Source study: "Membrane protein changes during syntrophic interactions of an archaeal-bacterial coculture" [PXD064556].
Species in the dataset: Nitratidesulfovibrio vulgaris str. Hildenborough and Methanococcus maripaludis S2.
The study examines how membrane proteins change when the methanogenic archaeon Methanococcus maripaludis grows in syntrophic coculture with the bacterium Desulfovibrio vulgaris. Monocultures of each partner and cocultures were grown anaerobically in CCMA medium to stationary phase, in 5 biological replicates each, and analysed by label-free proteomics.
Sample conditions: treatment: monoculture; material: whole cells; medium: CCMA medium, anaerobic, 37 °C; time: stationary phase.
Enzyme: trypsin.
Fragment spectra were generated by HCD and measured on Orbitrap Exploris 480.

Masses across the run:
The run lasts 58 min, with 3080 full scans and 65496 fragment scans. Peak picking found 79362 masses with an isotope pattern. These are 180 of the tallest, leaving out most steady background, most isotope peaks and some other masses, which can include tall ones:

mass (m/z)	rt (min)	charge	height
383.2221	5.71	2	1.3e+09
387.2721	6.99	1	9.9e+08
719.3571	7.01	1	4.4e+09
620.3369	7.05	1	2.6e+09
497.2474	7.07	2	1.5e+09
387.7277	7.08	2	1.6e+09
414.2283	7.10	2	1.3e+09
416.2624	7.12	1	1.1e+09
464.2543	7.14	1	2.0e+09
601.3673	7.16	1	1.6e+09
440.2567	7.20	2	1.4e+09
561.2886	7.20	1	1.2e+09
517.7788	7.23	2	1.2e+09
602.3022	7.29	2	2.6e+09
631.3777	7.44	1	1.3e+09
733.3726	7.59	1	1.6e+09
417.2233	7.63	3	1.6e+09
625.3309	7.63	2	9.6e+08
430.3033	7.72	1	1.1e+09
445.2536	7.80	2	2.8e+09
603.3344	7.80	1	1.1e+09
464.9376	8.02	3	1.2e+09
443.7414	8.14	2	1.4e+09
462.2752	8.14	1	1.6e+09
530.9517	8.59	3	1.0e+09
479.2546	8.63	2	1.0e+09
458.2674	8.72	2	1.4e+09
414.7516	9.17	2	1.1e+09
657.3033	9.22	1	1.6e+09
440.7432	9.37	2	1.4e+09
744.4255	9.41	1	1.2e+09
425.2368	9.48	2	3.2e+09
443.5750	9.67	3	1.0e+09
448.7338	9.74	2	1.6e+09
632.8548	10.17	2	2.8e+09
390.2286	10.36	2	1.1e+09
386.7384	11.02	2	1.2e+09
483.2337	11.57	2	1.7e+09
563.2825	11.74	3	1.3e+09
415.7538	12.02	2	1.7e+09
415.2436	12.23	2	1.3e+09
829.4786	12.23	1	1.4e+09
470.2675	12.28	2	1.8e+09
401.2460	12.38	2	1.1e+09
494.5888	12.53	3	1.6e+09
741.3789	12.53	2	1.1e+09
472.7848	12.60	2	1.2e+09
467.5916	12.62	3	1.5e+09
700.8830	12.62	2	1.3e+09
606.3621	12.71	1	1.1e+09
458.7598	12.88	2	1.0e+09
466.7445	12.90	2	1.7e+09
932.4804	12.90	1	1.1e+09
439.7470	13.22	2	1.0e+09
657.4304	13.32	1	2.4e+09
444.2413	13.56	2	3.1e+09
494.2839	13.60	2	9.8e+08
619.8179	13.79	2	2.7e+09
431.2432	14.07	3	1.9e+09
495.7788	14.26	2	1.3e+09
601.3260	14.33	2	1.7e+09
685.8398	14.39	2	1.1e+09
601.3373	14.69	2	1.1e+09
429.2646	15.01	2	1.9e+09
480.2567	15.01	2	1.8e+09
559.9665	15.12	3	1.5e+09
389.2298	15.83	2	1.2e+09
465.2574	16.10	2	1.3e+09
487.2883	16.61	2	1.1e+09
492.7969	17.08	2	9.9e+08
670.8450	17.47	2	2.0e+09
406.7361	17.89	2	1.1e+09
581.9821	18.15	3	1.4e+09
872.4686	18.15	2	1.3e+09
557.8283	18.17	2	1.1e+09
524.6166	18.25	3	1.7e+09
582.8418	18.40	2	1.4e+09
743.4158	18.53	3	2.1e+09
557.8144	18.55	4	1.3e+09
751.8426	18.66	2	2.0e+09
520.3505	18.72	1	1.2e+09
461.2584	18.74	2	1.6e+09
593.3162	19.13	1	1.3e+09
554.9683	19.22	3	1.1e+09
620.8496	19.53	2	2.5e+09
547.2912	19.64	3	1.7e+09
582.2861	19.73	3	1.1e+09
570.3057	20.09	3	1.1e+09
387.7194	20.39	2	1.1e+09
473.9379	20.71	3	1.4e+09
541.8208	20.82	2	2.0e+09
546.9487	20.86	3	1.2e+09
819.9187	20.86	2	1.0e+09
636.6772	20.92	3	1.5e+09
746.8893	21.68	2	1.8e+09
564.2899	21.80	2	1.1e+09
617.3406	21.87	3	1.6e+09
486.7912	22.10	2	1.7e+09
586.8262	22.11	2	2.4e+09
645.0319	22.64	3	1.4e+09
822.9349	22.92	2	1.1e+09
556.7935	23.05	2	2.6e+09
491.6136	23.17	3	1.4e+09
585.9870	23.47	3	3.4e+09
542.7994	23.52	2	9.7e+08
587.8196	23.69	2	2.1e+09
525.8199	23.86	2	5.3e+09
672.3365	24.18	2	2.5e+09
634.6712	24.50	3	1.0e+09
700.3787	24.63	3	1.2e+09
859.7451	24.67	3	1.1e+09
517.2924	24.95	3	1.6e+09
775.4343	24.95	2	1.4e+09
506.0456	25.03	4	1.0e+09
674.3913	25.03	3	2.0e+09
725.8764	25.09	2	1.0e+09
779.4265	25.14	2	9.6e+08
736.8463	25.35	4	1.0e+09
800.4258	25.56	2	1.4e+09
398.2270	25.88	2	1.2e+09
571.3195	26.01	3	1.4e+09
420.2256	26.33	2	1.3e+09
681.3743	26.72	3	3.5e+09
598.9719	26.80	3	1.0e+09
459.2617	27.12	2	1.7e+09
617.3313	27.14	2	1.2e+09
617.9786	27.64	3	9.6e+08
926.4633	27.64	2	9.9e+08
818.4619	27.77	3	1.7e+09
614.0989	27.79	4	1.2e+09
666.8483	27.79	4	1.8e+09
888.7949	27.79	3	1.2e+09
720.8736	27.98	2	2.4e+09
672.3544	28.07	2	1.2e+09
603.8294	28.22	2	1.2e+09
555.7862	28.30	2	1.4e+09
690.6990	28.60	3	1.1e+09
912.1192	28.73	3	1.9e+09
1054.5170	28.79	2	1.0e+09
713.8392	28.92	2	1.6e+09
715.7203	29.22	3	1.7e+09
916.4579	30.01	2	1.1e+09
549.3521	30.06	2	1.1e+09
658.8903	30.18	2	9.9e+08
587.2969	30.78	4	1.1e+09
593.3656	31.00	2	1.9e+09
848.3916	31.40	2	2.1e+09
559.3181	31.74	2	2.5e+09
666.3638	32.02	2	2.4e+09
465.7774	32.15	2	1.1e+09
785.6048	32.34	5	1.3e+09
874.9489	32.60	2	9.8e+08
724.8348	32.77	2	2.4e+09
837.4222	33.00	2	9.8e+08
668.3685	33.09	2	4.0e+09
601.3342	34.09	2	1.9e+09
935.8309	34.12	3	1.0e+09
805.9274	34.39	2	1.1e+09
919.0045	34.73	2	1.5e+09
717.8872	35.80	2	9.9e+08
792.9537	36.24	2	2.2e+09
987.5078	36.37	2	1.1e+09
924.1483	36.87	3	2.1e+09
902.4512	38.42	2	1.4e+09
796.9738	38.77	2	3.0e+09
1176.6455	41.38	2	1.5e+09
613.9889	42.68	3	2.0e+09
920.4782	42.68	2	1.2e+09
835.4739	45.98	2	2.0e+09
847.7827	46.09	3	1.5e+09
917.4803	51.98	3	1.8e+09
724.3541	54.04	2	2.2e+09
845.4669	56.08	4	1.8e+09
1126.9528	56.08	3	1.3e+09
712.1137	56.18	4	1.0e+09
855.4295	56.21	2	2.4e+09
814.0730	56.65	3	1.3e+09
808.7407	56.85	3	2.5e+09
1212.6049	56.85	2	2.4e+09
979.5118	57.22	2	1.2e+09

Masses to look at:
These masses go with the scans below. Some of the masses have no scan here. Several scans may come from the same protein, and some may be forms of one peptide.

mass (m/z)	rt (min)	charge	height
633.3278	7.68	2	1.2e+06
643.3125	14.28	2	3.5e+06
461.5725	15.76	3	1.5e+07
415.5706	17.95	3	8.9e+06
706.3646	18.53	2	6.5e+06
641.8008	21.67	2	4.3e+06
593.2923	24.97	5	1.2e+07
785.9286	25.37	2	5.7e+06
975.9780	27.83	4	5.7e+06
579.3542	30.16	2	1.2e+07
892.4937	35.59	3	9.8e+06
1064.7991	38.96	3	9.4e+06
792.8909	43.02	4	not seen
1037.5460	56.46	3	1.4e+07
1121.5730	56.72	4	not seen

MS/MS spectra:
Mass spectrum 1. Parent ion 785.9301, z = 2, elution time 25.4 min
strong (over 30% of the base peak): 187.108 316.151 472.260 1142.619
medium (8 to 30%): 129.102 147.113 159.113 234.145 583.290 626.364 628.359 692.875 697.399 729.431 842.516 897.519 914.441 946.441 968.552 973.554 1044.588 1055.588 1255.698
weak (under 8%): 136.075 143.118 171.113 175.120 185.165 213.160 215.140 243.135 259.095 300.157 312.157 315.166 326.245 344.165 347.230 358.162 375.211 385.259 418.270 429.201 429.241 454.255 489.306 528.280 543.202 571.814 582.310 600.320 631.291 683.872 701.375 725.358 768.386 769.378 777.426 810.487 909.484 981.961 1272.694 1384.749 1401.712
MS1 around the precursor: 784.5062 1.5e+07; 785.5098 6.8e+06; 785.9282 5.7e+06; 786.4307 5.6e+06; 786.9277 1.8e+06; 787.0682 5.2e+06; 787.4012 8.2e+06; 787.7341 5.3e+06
Identified fragments: 147.11 is y1+ +K, 234.15 is y2+ +S, 347.23 is y3+ +L, 418.27 is y4+ +A, 489.31 is y5+ +A, 626.36 is y6+ +H, 697.40 is y7+ +A, 810.49 is y8+ +L, 897.52 is y9+ +S, 968.55 is y10+ +A, 1055.59 is y11+ +S, 1142.62 is y12+ +S, 571.81 is y12++, 1255.70 is y13+ +L, 628.36 is y13++, 1384.75 is y14+ +E, 692.88 is y14++, 187.11 is b2+ +SV, 316.15 is b3+ +E, 129.10 is y1-H2O+, 683.87 is y14-H2O++, 159.11 is a2+, 215.14 is int(EL-CO), 243.14 is int(EL)
ID: SVELSSASLAHAALSK
Match probability: 99%
Runners-up: n/a
Protein: Minor structural pilin EpdB (epdB, Q6M0N4)

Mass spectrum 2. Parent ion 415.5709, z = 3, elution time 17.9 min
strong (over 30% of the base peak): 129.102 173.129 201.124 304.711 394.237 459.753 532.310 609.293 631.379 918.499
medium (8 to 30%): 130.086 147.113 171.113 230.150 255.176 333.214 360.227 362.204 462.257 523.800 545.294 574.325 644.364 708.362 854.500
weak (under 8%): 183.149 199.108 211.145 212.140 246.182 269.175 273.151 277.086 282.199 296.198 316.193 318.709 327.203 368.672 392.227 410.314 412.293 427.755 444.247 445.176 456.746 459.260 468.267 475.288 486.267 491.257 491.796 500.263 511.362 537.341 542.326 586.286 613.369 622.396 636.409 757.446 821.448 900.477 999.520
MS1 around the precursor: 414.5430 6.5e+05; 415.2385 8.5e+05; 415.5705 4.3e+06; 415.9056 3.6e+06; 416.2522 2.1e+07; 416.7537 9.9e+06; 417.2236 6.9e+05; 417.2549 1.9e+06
Identified fragments: no ion series assigned
ID: not identified

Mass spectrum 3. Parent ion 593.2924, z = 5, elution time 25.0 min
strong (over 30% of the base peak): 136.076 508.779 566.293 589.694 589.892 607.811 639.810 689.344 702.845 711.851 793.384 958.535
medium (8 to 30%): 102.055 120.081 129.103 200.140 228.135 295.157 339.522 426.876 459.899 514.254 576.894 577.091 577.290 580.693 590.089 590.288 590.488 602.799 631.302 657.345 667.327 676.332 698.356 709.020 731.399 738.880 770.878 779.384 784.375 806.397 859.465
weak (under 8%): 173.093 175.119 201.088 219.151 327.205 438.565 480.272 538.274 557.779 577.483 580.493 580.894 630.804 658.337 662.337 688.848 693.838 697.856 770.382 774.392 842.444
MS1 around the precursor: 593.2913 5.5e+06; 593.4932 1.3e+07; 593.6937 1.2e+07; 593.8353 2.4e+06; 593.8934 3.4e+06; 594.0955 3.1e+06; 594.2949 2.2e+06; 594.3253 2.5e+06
Identified fragments: no ion series assigned
ID: no reliable match

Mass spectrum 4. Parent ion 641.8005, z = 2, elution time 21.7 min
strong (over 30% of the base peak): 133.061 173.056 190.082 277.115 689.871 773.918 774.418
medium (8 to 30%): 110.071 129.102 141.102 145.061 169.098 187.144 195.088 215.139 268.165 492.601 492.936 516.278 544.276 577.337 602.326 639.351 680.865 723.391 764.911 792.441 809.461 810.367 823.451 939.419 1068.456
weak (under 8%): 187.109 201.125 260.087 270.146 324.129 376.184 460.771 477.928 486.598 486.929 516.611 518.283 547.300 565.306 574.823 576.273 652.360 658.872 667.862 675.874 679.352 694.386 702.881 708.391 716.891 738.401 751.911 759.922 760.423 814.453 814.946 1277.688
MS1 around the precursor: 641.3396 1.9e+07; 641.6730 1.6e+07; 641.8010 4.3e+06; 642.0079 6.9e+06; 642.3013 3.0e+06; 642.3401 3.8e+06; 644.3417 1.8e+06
Identified fragments: 576.27 is y5+, 810.37 is y7+ +SF, 939.42 is y8+ +E, 1068.46 is y9+ +E, 215.14 is b2+ +TL, 187.14 is a2+
ID: TLEESFENSAR
Match probability: 45%
Runners-up: TIEESFENSAR - 45%
Protein: Protein archease (MMP0647, Q6LZI1)
Probably co-isolated: HGEKLNLKDIETPAVSGN [z=3] - 133.06 is y1+, 190.08 is y2+, 195.09 is b2+, 277.12 is y3+, 324.13 is b3+, 376.18 is y4+, 544.28 is y6+, 565.31 is b5+, 679.35 is b6+, 1277.69 is b11+

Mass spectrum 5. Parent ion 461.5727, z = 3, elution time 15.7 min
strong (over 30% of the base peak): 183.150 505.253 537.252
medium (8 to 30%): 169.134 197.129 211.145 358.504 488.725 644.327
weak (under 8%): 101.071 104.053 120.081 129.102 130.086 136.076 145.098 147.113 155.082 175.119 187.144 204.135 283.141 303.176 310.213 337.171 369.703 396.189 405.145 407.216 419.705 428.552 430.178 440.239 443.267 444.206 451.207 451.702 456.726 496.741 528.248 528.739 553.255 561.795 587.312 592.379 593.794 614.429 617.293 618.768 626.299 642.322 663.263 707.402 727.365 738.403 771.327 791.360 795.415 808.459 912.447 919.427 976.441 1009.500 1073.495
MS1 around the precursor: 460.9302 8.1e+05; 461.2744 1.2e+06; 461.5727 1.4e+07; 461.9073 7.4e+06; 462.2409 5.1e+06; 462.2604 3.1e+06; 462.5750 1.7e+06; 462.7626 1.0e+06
Identified fragments: 175.12 is y1+ +R, 303.18 is y3+ +AG, 505.25 is y5+ +MA, 337.17 is y7++ +PA, 642.32 is y12++, 1009.50 is b9+, 496.74 is b9-NH3++, 101.07 is Q immonium, 104.05 is M immonium
ID: VDRQNPPAMAAGR
Match probability: 40%
Runners-up: VPFLGEEYAVMK - 10%; anything else - 50%
Protein: Uncharacterized protein (DVU_2775, Q727S9, Nitratidesulfovibrio vulgaris), if the peptide is right

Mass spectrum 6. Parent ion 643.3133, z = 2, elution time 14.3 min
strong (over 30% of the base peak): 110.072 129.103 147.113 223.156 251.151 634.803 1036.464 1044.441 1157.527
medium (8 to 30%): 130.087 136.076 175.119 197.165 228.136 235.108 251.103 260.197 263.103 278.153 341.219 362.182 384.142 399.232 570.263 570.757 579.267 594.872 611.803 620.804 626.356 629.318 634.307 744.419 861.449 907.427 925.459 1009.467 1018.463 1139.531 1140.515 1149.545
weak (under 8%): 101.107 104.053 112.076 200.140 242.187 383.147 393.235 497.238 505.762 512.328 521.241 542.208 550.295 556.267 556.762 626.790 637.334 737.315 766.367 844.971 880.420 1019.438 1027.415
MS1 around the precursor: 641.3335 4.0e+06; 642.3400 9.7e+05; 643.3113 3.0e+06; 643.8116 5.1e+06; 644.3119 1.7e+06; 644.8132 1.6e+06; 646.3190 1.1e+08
Identified fragments: no ion series assigned
ID: not identified

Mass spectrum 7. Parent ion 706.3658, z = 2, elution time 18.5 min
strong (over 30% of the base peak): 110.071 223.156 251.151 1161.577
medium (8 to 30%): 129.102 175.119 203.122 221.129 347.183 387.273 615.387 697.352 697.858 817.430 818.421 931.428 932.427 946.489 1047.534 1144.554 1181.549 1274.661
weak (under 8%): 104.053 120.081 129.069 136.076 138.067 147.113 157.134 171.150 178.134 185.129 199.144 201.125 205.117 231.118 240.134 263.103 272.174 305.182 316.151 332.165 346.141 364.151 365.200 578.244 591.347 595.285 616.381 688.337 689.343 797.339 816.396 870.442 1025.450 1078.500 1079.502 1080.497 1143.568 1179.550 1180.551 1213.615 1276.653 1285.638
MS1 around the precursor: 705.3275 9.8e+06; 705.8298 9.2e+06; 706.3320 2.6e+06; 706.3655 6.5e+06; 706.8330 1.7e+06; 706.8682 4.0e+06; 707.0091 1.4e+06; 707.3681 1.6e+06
Identified fragments: 175.12 is y1+ +R, 387.27 is y3+ +IV, 615.39 is y5+ +ID, 946.49 is y8+ +ESD, 1047.53 is y9+ +T, 1161.58 is y10+ +N, 1274.66 is y11+ +I, 251.15 is b2+ +HI, 595.29 is b5+ +NTE, 797.34 is b7+ +SD, 1025.45 is b9+ +ID, 1143.57 is y10-H2O+, 1144.55 is y10-NH3+, 347.18 is b3-H2O+, 223.16 is a2+, 697.35 is parent-H2O++, 697.86 is parent-NH3++, 316.15 is int(SDI), 110.07 is H immonium
ID: HINTESDIDIVR
Match probability: 99%
Runners-up: n/a
Protein: Conserved hypothetical archeal protein (MMP1710, Q6LWJ9)
Probably co-isolated: MVTFDGGSQNTPR [z=2] - 231.12 is b2+, 272.17 is y2+, 332.17 is b3+, 816.40 is y8+, 931.43 is y9+, 1078.50 is y10+

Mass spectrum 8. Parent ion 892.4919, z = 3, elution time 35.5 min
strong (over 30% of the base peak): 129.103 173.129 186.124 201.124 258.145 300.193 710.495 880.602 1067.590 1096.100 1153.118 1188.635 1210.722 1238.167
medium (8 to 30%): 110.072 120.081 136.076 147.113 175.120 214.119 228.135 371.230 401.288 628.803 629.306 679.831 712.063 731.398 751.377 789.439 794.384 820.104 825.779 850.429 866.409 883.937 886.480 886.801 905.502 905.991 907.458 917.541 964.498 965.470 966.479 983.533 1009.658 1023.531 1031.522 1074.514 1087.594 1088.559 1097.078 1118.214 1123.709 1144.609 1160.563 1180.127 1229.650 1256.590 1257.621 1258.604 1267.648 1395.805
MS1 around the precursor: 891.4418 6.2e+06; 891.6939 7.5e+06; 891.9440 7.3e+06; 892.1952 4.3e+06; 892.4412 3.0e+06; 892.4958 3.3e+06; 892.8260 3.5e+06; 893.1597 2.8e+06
Identified fragments: 147.11 is y1+ +K, 789.44 is y7+, 917.54 is y8+ +K, 905.50 is y15++, 983.53 is y17++ +GV, 1067.59 is y19++ +PA, 1096.10 is y20++ +G, 1153.12 is y21++ +N, 1188.64 is y22++ +A, 1238.17 is y23++ +V, 825.78 is y23+++, 201.12 is b2+ +TV, 300.19 is b3+ +V, 371.23 is b4+ +A, 129.10 is y1-H2O+, 1087.59 is y20-NH3++, 1144.61 is y21-NH3++, 1180.13 is y22-NH3++, 1229.65 is y23-NH3++, 173.13 is a2+, 886.48 is parent-H2O+++, 186.12 is int(KG), 228.14 is int(AGV), 120.08 is F immonium
ID: TVVANGPAGVFENKNFLKGTEELLK
Match probability: 90%
Runners-up: n/a
Protein: Phosphoglycerate kinase (pgk, P62423)

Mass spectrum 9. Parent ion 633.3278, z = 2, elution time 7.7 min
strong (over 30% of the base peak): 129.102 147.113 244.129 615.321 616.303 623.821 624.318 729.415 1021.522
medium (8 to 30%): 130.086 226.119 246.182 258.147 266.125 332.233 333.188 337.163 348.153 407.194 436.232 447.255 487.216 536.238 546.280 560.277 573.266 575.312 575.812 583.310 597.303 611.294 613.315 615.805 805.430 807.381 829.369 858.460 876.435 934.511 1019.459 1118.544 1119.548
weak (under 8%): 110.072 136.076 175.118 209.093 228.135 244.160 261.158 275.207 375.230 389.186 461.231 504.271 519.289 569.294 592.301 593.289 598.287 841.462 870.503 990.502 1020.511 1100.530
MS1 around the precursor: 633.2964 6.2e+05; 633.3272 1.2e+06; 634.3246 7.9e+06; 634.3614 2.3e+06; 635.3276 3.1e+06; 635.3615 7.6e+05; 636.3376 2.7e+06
Identified fragments: 147.11 is y1+ +K, 246.18 is y2+ +V, 504.27 is y4+ +EE, 729.42 is y6+ +PK, 858.46 is y7+ +E, 1021.52 is y8+ +Y, 575.31 is y9++ +K, 244.13 is b2+ +DK, 407.19 is b3+ +Y, 536.24 is b4+ +E, 1118.54 is b9+, 129.10 is y1-H2O+, 130.09 is y1-NH3+, 226.12 is b2-H2O+, 389.19 is b3-H2O+, 1100.53 is b9-H2O+, 623.82 is parent-H2O++, 624.32 is parent-NH3++, 258.15 is int(KE), 583.31 is int(PKEEV), 136.08 is Y immonium, 575.81 is y9++ M+1, 1119.55 is b9+ M+1
ID: DKYEPKEEVK isolated at M+1
Match probability: 99%
Runners-up: n/a
Protein: Protein archease (MMP0647, Q6LZI1)

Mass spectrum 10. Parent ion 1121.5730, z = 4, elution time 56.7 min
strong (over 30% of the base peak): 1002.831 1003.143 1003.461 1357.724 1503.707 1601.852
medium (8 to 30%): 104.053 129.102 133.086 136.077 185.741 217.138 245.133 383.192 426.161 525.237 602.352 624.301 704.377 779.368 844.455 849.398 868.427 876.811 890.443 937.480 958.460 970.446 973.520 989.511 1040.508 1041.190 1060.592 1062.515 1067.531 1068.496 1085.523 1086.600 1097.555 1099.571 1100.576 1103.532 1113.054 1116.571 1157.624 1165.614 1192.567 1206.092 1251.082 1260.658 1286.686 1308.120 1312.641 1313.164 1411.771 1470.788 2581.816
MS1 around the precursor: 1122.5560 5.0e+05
Identified fragments: no ion series assigned
ID: unassigned

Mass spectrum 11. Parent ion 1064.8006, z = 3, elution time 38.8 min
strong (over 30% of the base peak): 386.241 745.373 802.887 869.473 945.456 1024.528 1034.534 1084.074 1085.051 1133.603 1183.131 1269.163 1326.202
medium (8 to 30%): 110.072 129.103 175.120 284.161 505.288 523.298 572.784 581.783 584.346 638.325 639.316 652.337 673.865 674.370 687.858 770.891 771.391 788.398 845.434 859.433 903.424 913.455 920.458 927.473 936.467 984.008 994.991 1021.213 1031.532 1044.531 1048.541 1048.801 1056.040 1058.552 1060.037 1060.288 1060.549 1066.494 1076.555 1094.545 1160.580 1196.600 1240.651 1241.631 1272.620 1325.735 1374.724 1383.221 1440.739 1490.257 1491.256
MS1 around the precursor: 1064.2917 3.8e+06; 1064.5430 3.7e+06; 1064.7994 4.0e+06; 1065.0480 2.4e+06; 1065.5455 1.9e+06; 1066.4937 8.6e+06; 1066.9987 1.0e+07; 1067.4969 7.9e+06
Identified fragments: no ion series assigned
ID: unassigned
Part of the spectrum fits: STLGPKGM(+15.99)DKMLVDDLGDVVVTNDGVTILREMSVEHPAAK [z=4] - 386.24 is y4+, 523.30 is y5+, 652.34 is y6+, 788.40 is b8+, 903.42 is b9+

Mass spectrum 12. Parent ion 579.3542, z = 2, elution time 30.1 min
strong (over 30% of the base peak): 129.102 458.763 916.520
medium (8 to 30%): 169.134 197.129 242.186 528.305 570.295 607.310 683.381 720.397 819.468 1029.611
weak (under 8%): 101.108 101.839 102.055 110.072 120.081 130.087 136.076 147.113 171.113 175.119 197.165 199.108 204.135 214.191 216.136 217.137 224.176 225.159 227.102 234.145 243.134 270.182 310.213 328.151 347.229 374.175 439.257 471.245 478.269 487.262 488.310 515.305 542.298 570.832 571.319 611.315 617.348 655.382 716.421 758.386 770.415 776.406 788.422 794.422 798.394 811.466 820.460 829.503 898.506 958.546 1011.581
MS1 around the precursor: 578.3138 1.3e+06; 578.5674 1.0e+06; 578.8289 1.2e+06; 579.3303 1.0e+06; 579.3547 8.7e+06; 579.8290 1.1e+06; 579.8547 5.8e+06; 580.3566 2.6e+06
Identified fragments: 147.11 is y1+ +K, 234.15 is y2+ +S, 347.23 is y3+ +L, 478.27 is y4+ +M, 607.31 is y5+ +E, 720.40 is y6+ +I, 819.47 is y7+ +V, 916.52 is y8+ +P, 458.76 is y8++, 1029.61 is y9+ +L, 515.31 is y9++, 242.19 is b2+ +KL, 129.10 is y1-H2O+, 130.09 is y1-NH3+, 216.14 is y2-H2O+, 898.51 is y8-H2O+, 224.18 is b2-H2O+, 225.16 is b2-NH3+, 101.11 is a1+, 214.19 is a2+, 169.13 is int(PV-CO), 197.13 is int(PV), 243.13 is int(IE), 310.21 is int(LPV), 374.18 is int(IEM), 439.26 is int(PVIE), 487.26 is int(IEML), 570.30 is int(PVIEM), 683.38 is int(PVIEML), 102.06 is E immonium
ID: KLPVIEMLSK
Match probability: 99%
Runners-up: n/a
Protein: Phosphoglycerate kinase (pgk, P62423)
Probably co-isolated: TPELVEEIVK [z=2] - 199.11 is b2+, 328.15 is b3+, 488.31 is y4+, 617.35 is y5+, 716.42 is y6+, 798.39 is b7+, 829.50 is y7+, 958.55 is y8+

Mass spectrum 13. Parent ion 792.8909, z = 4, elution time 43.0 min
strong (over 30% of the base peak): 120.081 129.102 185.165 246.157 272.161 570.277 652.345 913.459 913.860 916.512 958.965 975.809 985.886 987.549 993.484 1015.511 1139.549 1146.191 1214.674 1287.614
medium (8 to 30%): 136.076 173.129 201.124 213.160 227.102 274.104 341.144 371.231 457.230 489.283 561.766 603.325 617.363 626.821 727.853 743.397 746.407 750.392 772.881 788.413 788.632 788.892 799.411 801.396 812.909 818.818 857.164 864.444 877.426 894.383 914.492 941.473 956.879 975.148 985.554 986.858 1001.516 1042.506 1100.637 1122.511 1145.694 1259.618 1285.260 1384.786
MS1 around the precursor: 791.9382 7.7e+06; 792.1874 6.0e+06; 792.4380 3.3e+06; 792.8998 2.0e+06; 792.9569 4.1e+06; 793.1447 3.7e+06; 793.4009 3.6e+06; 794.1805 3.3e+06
Identified fragments: 246.16 is y2+ +AR, 489.28 is y4+ +KD, 652.35 is y5+ +Y, 799.41 is y6+ +F, 913.46 is y7+ +N, 457.23 is y7++, 1042.51 is y8+ +E, 1139.55 is y9+ +P, 570.28 is y9++, 626.82 is y10++ +L, 727.85 is y12++ +SD, 812.91 is y14++ +GL, 877.43 is y15++ +E, 941.47 is y16++ +K, 603.33 is b5+, 750.39 is b6+ +F, 864.44 is b7+ +N, 993.48 is b8+ +E, 1287.61 is b10+ +FF, 772.88 is b12++ +KE, 801.40 is b13++ +G, 958.97 is b16++ +LSD, 1015.51 is b17++ +L, 975.15 is b24+++, 1122.51 is y9-NH3+, 561.77 is b9-H2O++, 1259.62 is a10+, 788.63 is parent-NH3++++, 227.10 is int(PE), 341.14 is int(PEN), 120.08 is F immonium, 136.08 is Y immonium
ID: IRDAFFNEFFKEGLSDLPENFYKDAR
Match probability: 99%
Runners-up: n/a
Protein: Conserved hypothetical archeal protein (MMP1710, Q6LWJ9)
Probably co-isolated: TVAVNLAGIEGTLAAGK [z=2] - 201.12 is b2+, 272.16 is b3+, 371.23 is b4+, 617.36 is y7+, 746.41 is y8+, 916.51 is y10+, 987.55 is y11+, 1100.64 is y12+, 1214.67 is y13+, 1384.79 is y15+

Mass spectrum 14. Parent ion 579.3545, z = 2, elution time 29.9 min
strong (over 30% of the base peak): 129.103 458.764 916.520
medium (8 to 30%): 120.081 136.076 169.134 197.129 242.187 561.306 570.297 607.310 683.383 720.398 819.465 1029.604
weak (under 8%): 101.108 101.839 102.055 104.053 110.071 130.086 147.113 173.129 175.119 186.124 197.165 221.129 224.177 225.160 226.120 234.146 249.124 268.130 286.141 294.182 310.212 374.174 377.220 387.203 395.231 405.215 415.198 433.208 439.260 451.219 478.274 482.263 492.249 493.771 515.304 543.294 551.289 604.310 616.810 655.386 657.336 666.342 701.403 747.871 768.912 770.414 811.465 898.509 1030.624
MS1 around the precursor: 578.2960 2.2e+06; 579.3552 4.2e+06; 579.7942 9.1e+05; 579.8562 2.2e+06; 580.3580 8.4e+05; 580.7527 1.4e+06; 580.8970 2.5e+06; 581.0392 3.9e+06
The same precursor as scan 12 and at about the same time. The peaks in common include scan 12's y4+, y5+, y6+, y7+, y8+, y8++, y9+ and y9++.
Identified fragments: 147.11 is y1+ +K, 234.15 is y2+ +S, 478.27 is y4+ +ML, 607.31 is y5+ +E, 720.40 is y6+ +I, 819.47 is y7+ +V, 916.52 is y8+ +P, 458.76 is y8++, 1029.60 is y9+ +L, 515.30 is y9++, 242.19 is b2+ +KL, 129.10 is y1-H2O+, 130.09 is y1-NH3+, 898.51 is y8-H2O+, 224.18 is b2-H2O+, 225.16 is b2-NH3+, 101.11 is a1+, 169.13 is int(PV-CO), 197.13 is int(PV), 310.21 is int(LPV), 374.17 is int(IEM), 439.26 is int(PVIE), 570.30 is int(PVIEM), 683.38 is int(PVIEML), 102.06 is E immonium, 104.05 is M immonium
ID: KLPVIEMLSK
Match probability: 99%
Runners-up: n/a
Protein: Phosphoglycerate kinase (pgk, P62423)

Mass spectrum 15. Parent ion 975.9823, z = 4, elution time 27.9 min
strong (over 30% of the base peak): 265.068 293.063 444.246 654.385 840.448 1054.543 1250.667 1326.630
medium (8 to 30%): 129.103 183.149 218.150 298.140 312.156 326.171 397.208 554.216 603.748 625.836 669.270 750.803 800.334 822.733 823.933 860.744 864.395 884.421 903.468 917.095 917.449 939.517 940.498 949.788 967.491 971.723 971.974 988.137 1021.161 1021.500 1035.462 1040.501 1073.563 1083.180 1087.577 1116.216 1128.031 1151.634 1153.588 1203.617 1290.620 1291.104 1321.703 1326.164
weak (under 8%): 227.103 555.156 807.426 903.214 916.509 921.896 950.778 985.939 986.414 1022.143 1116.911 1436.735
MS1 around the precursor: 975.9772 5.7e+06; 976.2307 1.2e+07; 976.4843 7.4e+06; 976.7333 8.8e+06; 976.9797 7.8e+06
Identified fragments: no ion series assigned
ID: unassigned

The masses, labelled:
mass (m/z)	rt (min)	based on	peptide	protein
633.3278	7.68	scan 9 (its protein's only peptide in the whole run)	DKYEPKEEVK isolated at M+1	Protein archease (Q6LZI1) (rests on one peptide)
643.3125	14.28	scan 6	unknown	-
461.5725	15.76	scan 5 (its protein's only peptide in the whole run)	VDRQNPPAMAAGR (only a guess)	Uncharacterized protein (Q727S9), if the peptide is right (rests on one peptide)
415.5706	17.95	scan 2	unknown	-
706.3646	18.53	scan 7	HINTESDIDIVR	Conserved hypothetical archeal protein (Q6LWJ9)
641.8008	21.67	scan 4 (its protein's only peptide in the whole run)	TLEESFENSAR (I or L uncertain)	Protein archease (Q6LZI1) (rests on one peptide)
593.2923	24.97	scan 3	unknown	-
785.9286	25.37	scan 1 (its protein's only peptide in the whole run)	SVELSSASLAHAALSK	epdB (rests on one peptide)
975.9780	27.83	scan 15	unknown	-
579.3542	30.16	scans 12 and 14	KLPVIEMLSK	pgk
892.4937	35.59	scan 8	TVVANGPAGVFENKNFLKGTEELLK	pgk
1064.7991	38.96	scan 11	unknown	-
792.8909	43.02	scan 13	IRDAFFNEFFKEGLSDLPENFYKDAR	Conserved hypothetical archeal protein (Q6LWJ9)
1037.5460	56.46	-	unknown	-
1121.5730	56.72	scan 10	unknown	-

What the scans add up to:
- Scans 4 and 9: 2 peptides of Protein archease (MMP0647, Q6LZI1). These scans cover residues 19-29 and 105-114 of its 138 residues.
- Scans 7 and 13: 2 peptides of Conserved hypothetical archeal protein (MMP1710, Q6LWJ9). These scans cover residues 8-33 and 129-140 of its 198 residues.
- Scans 8, 12 and 14: 2 peptides of Phosphoglycerate kinase (pgk, P62423). These scans cover residues 327-351 and 398-407 of its 414 residues.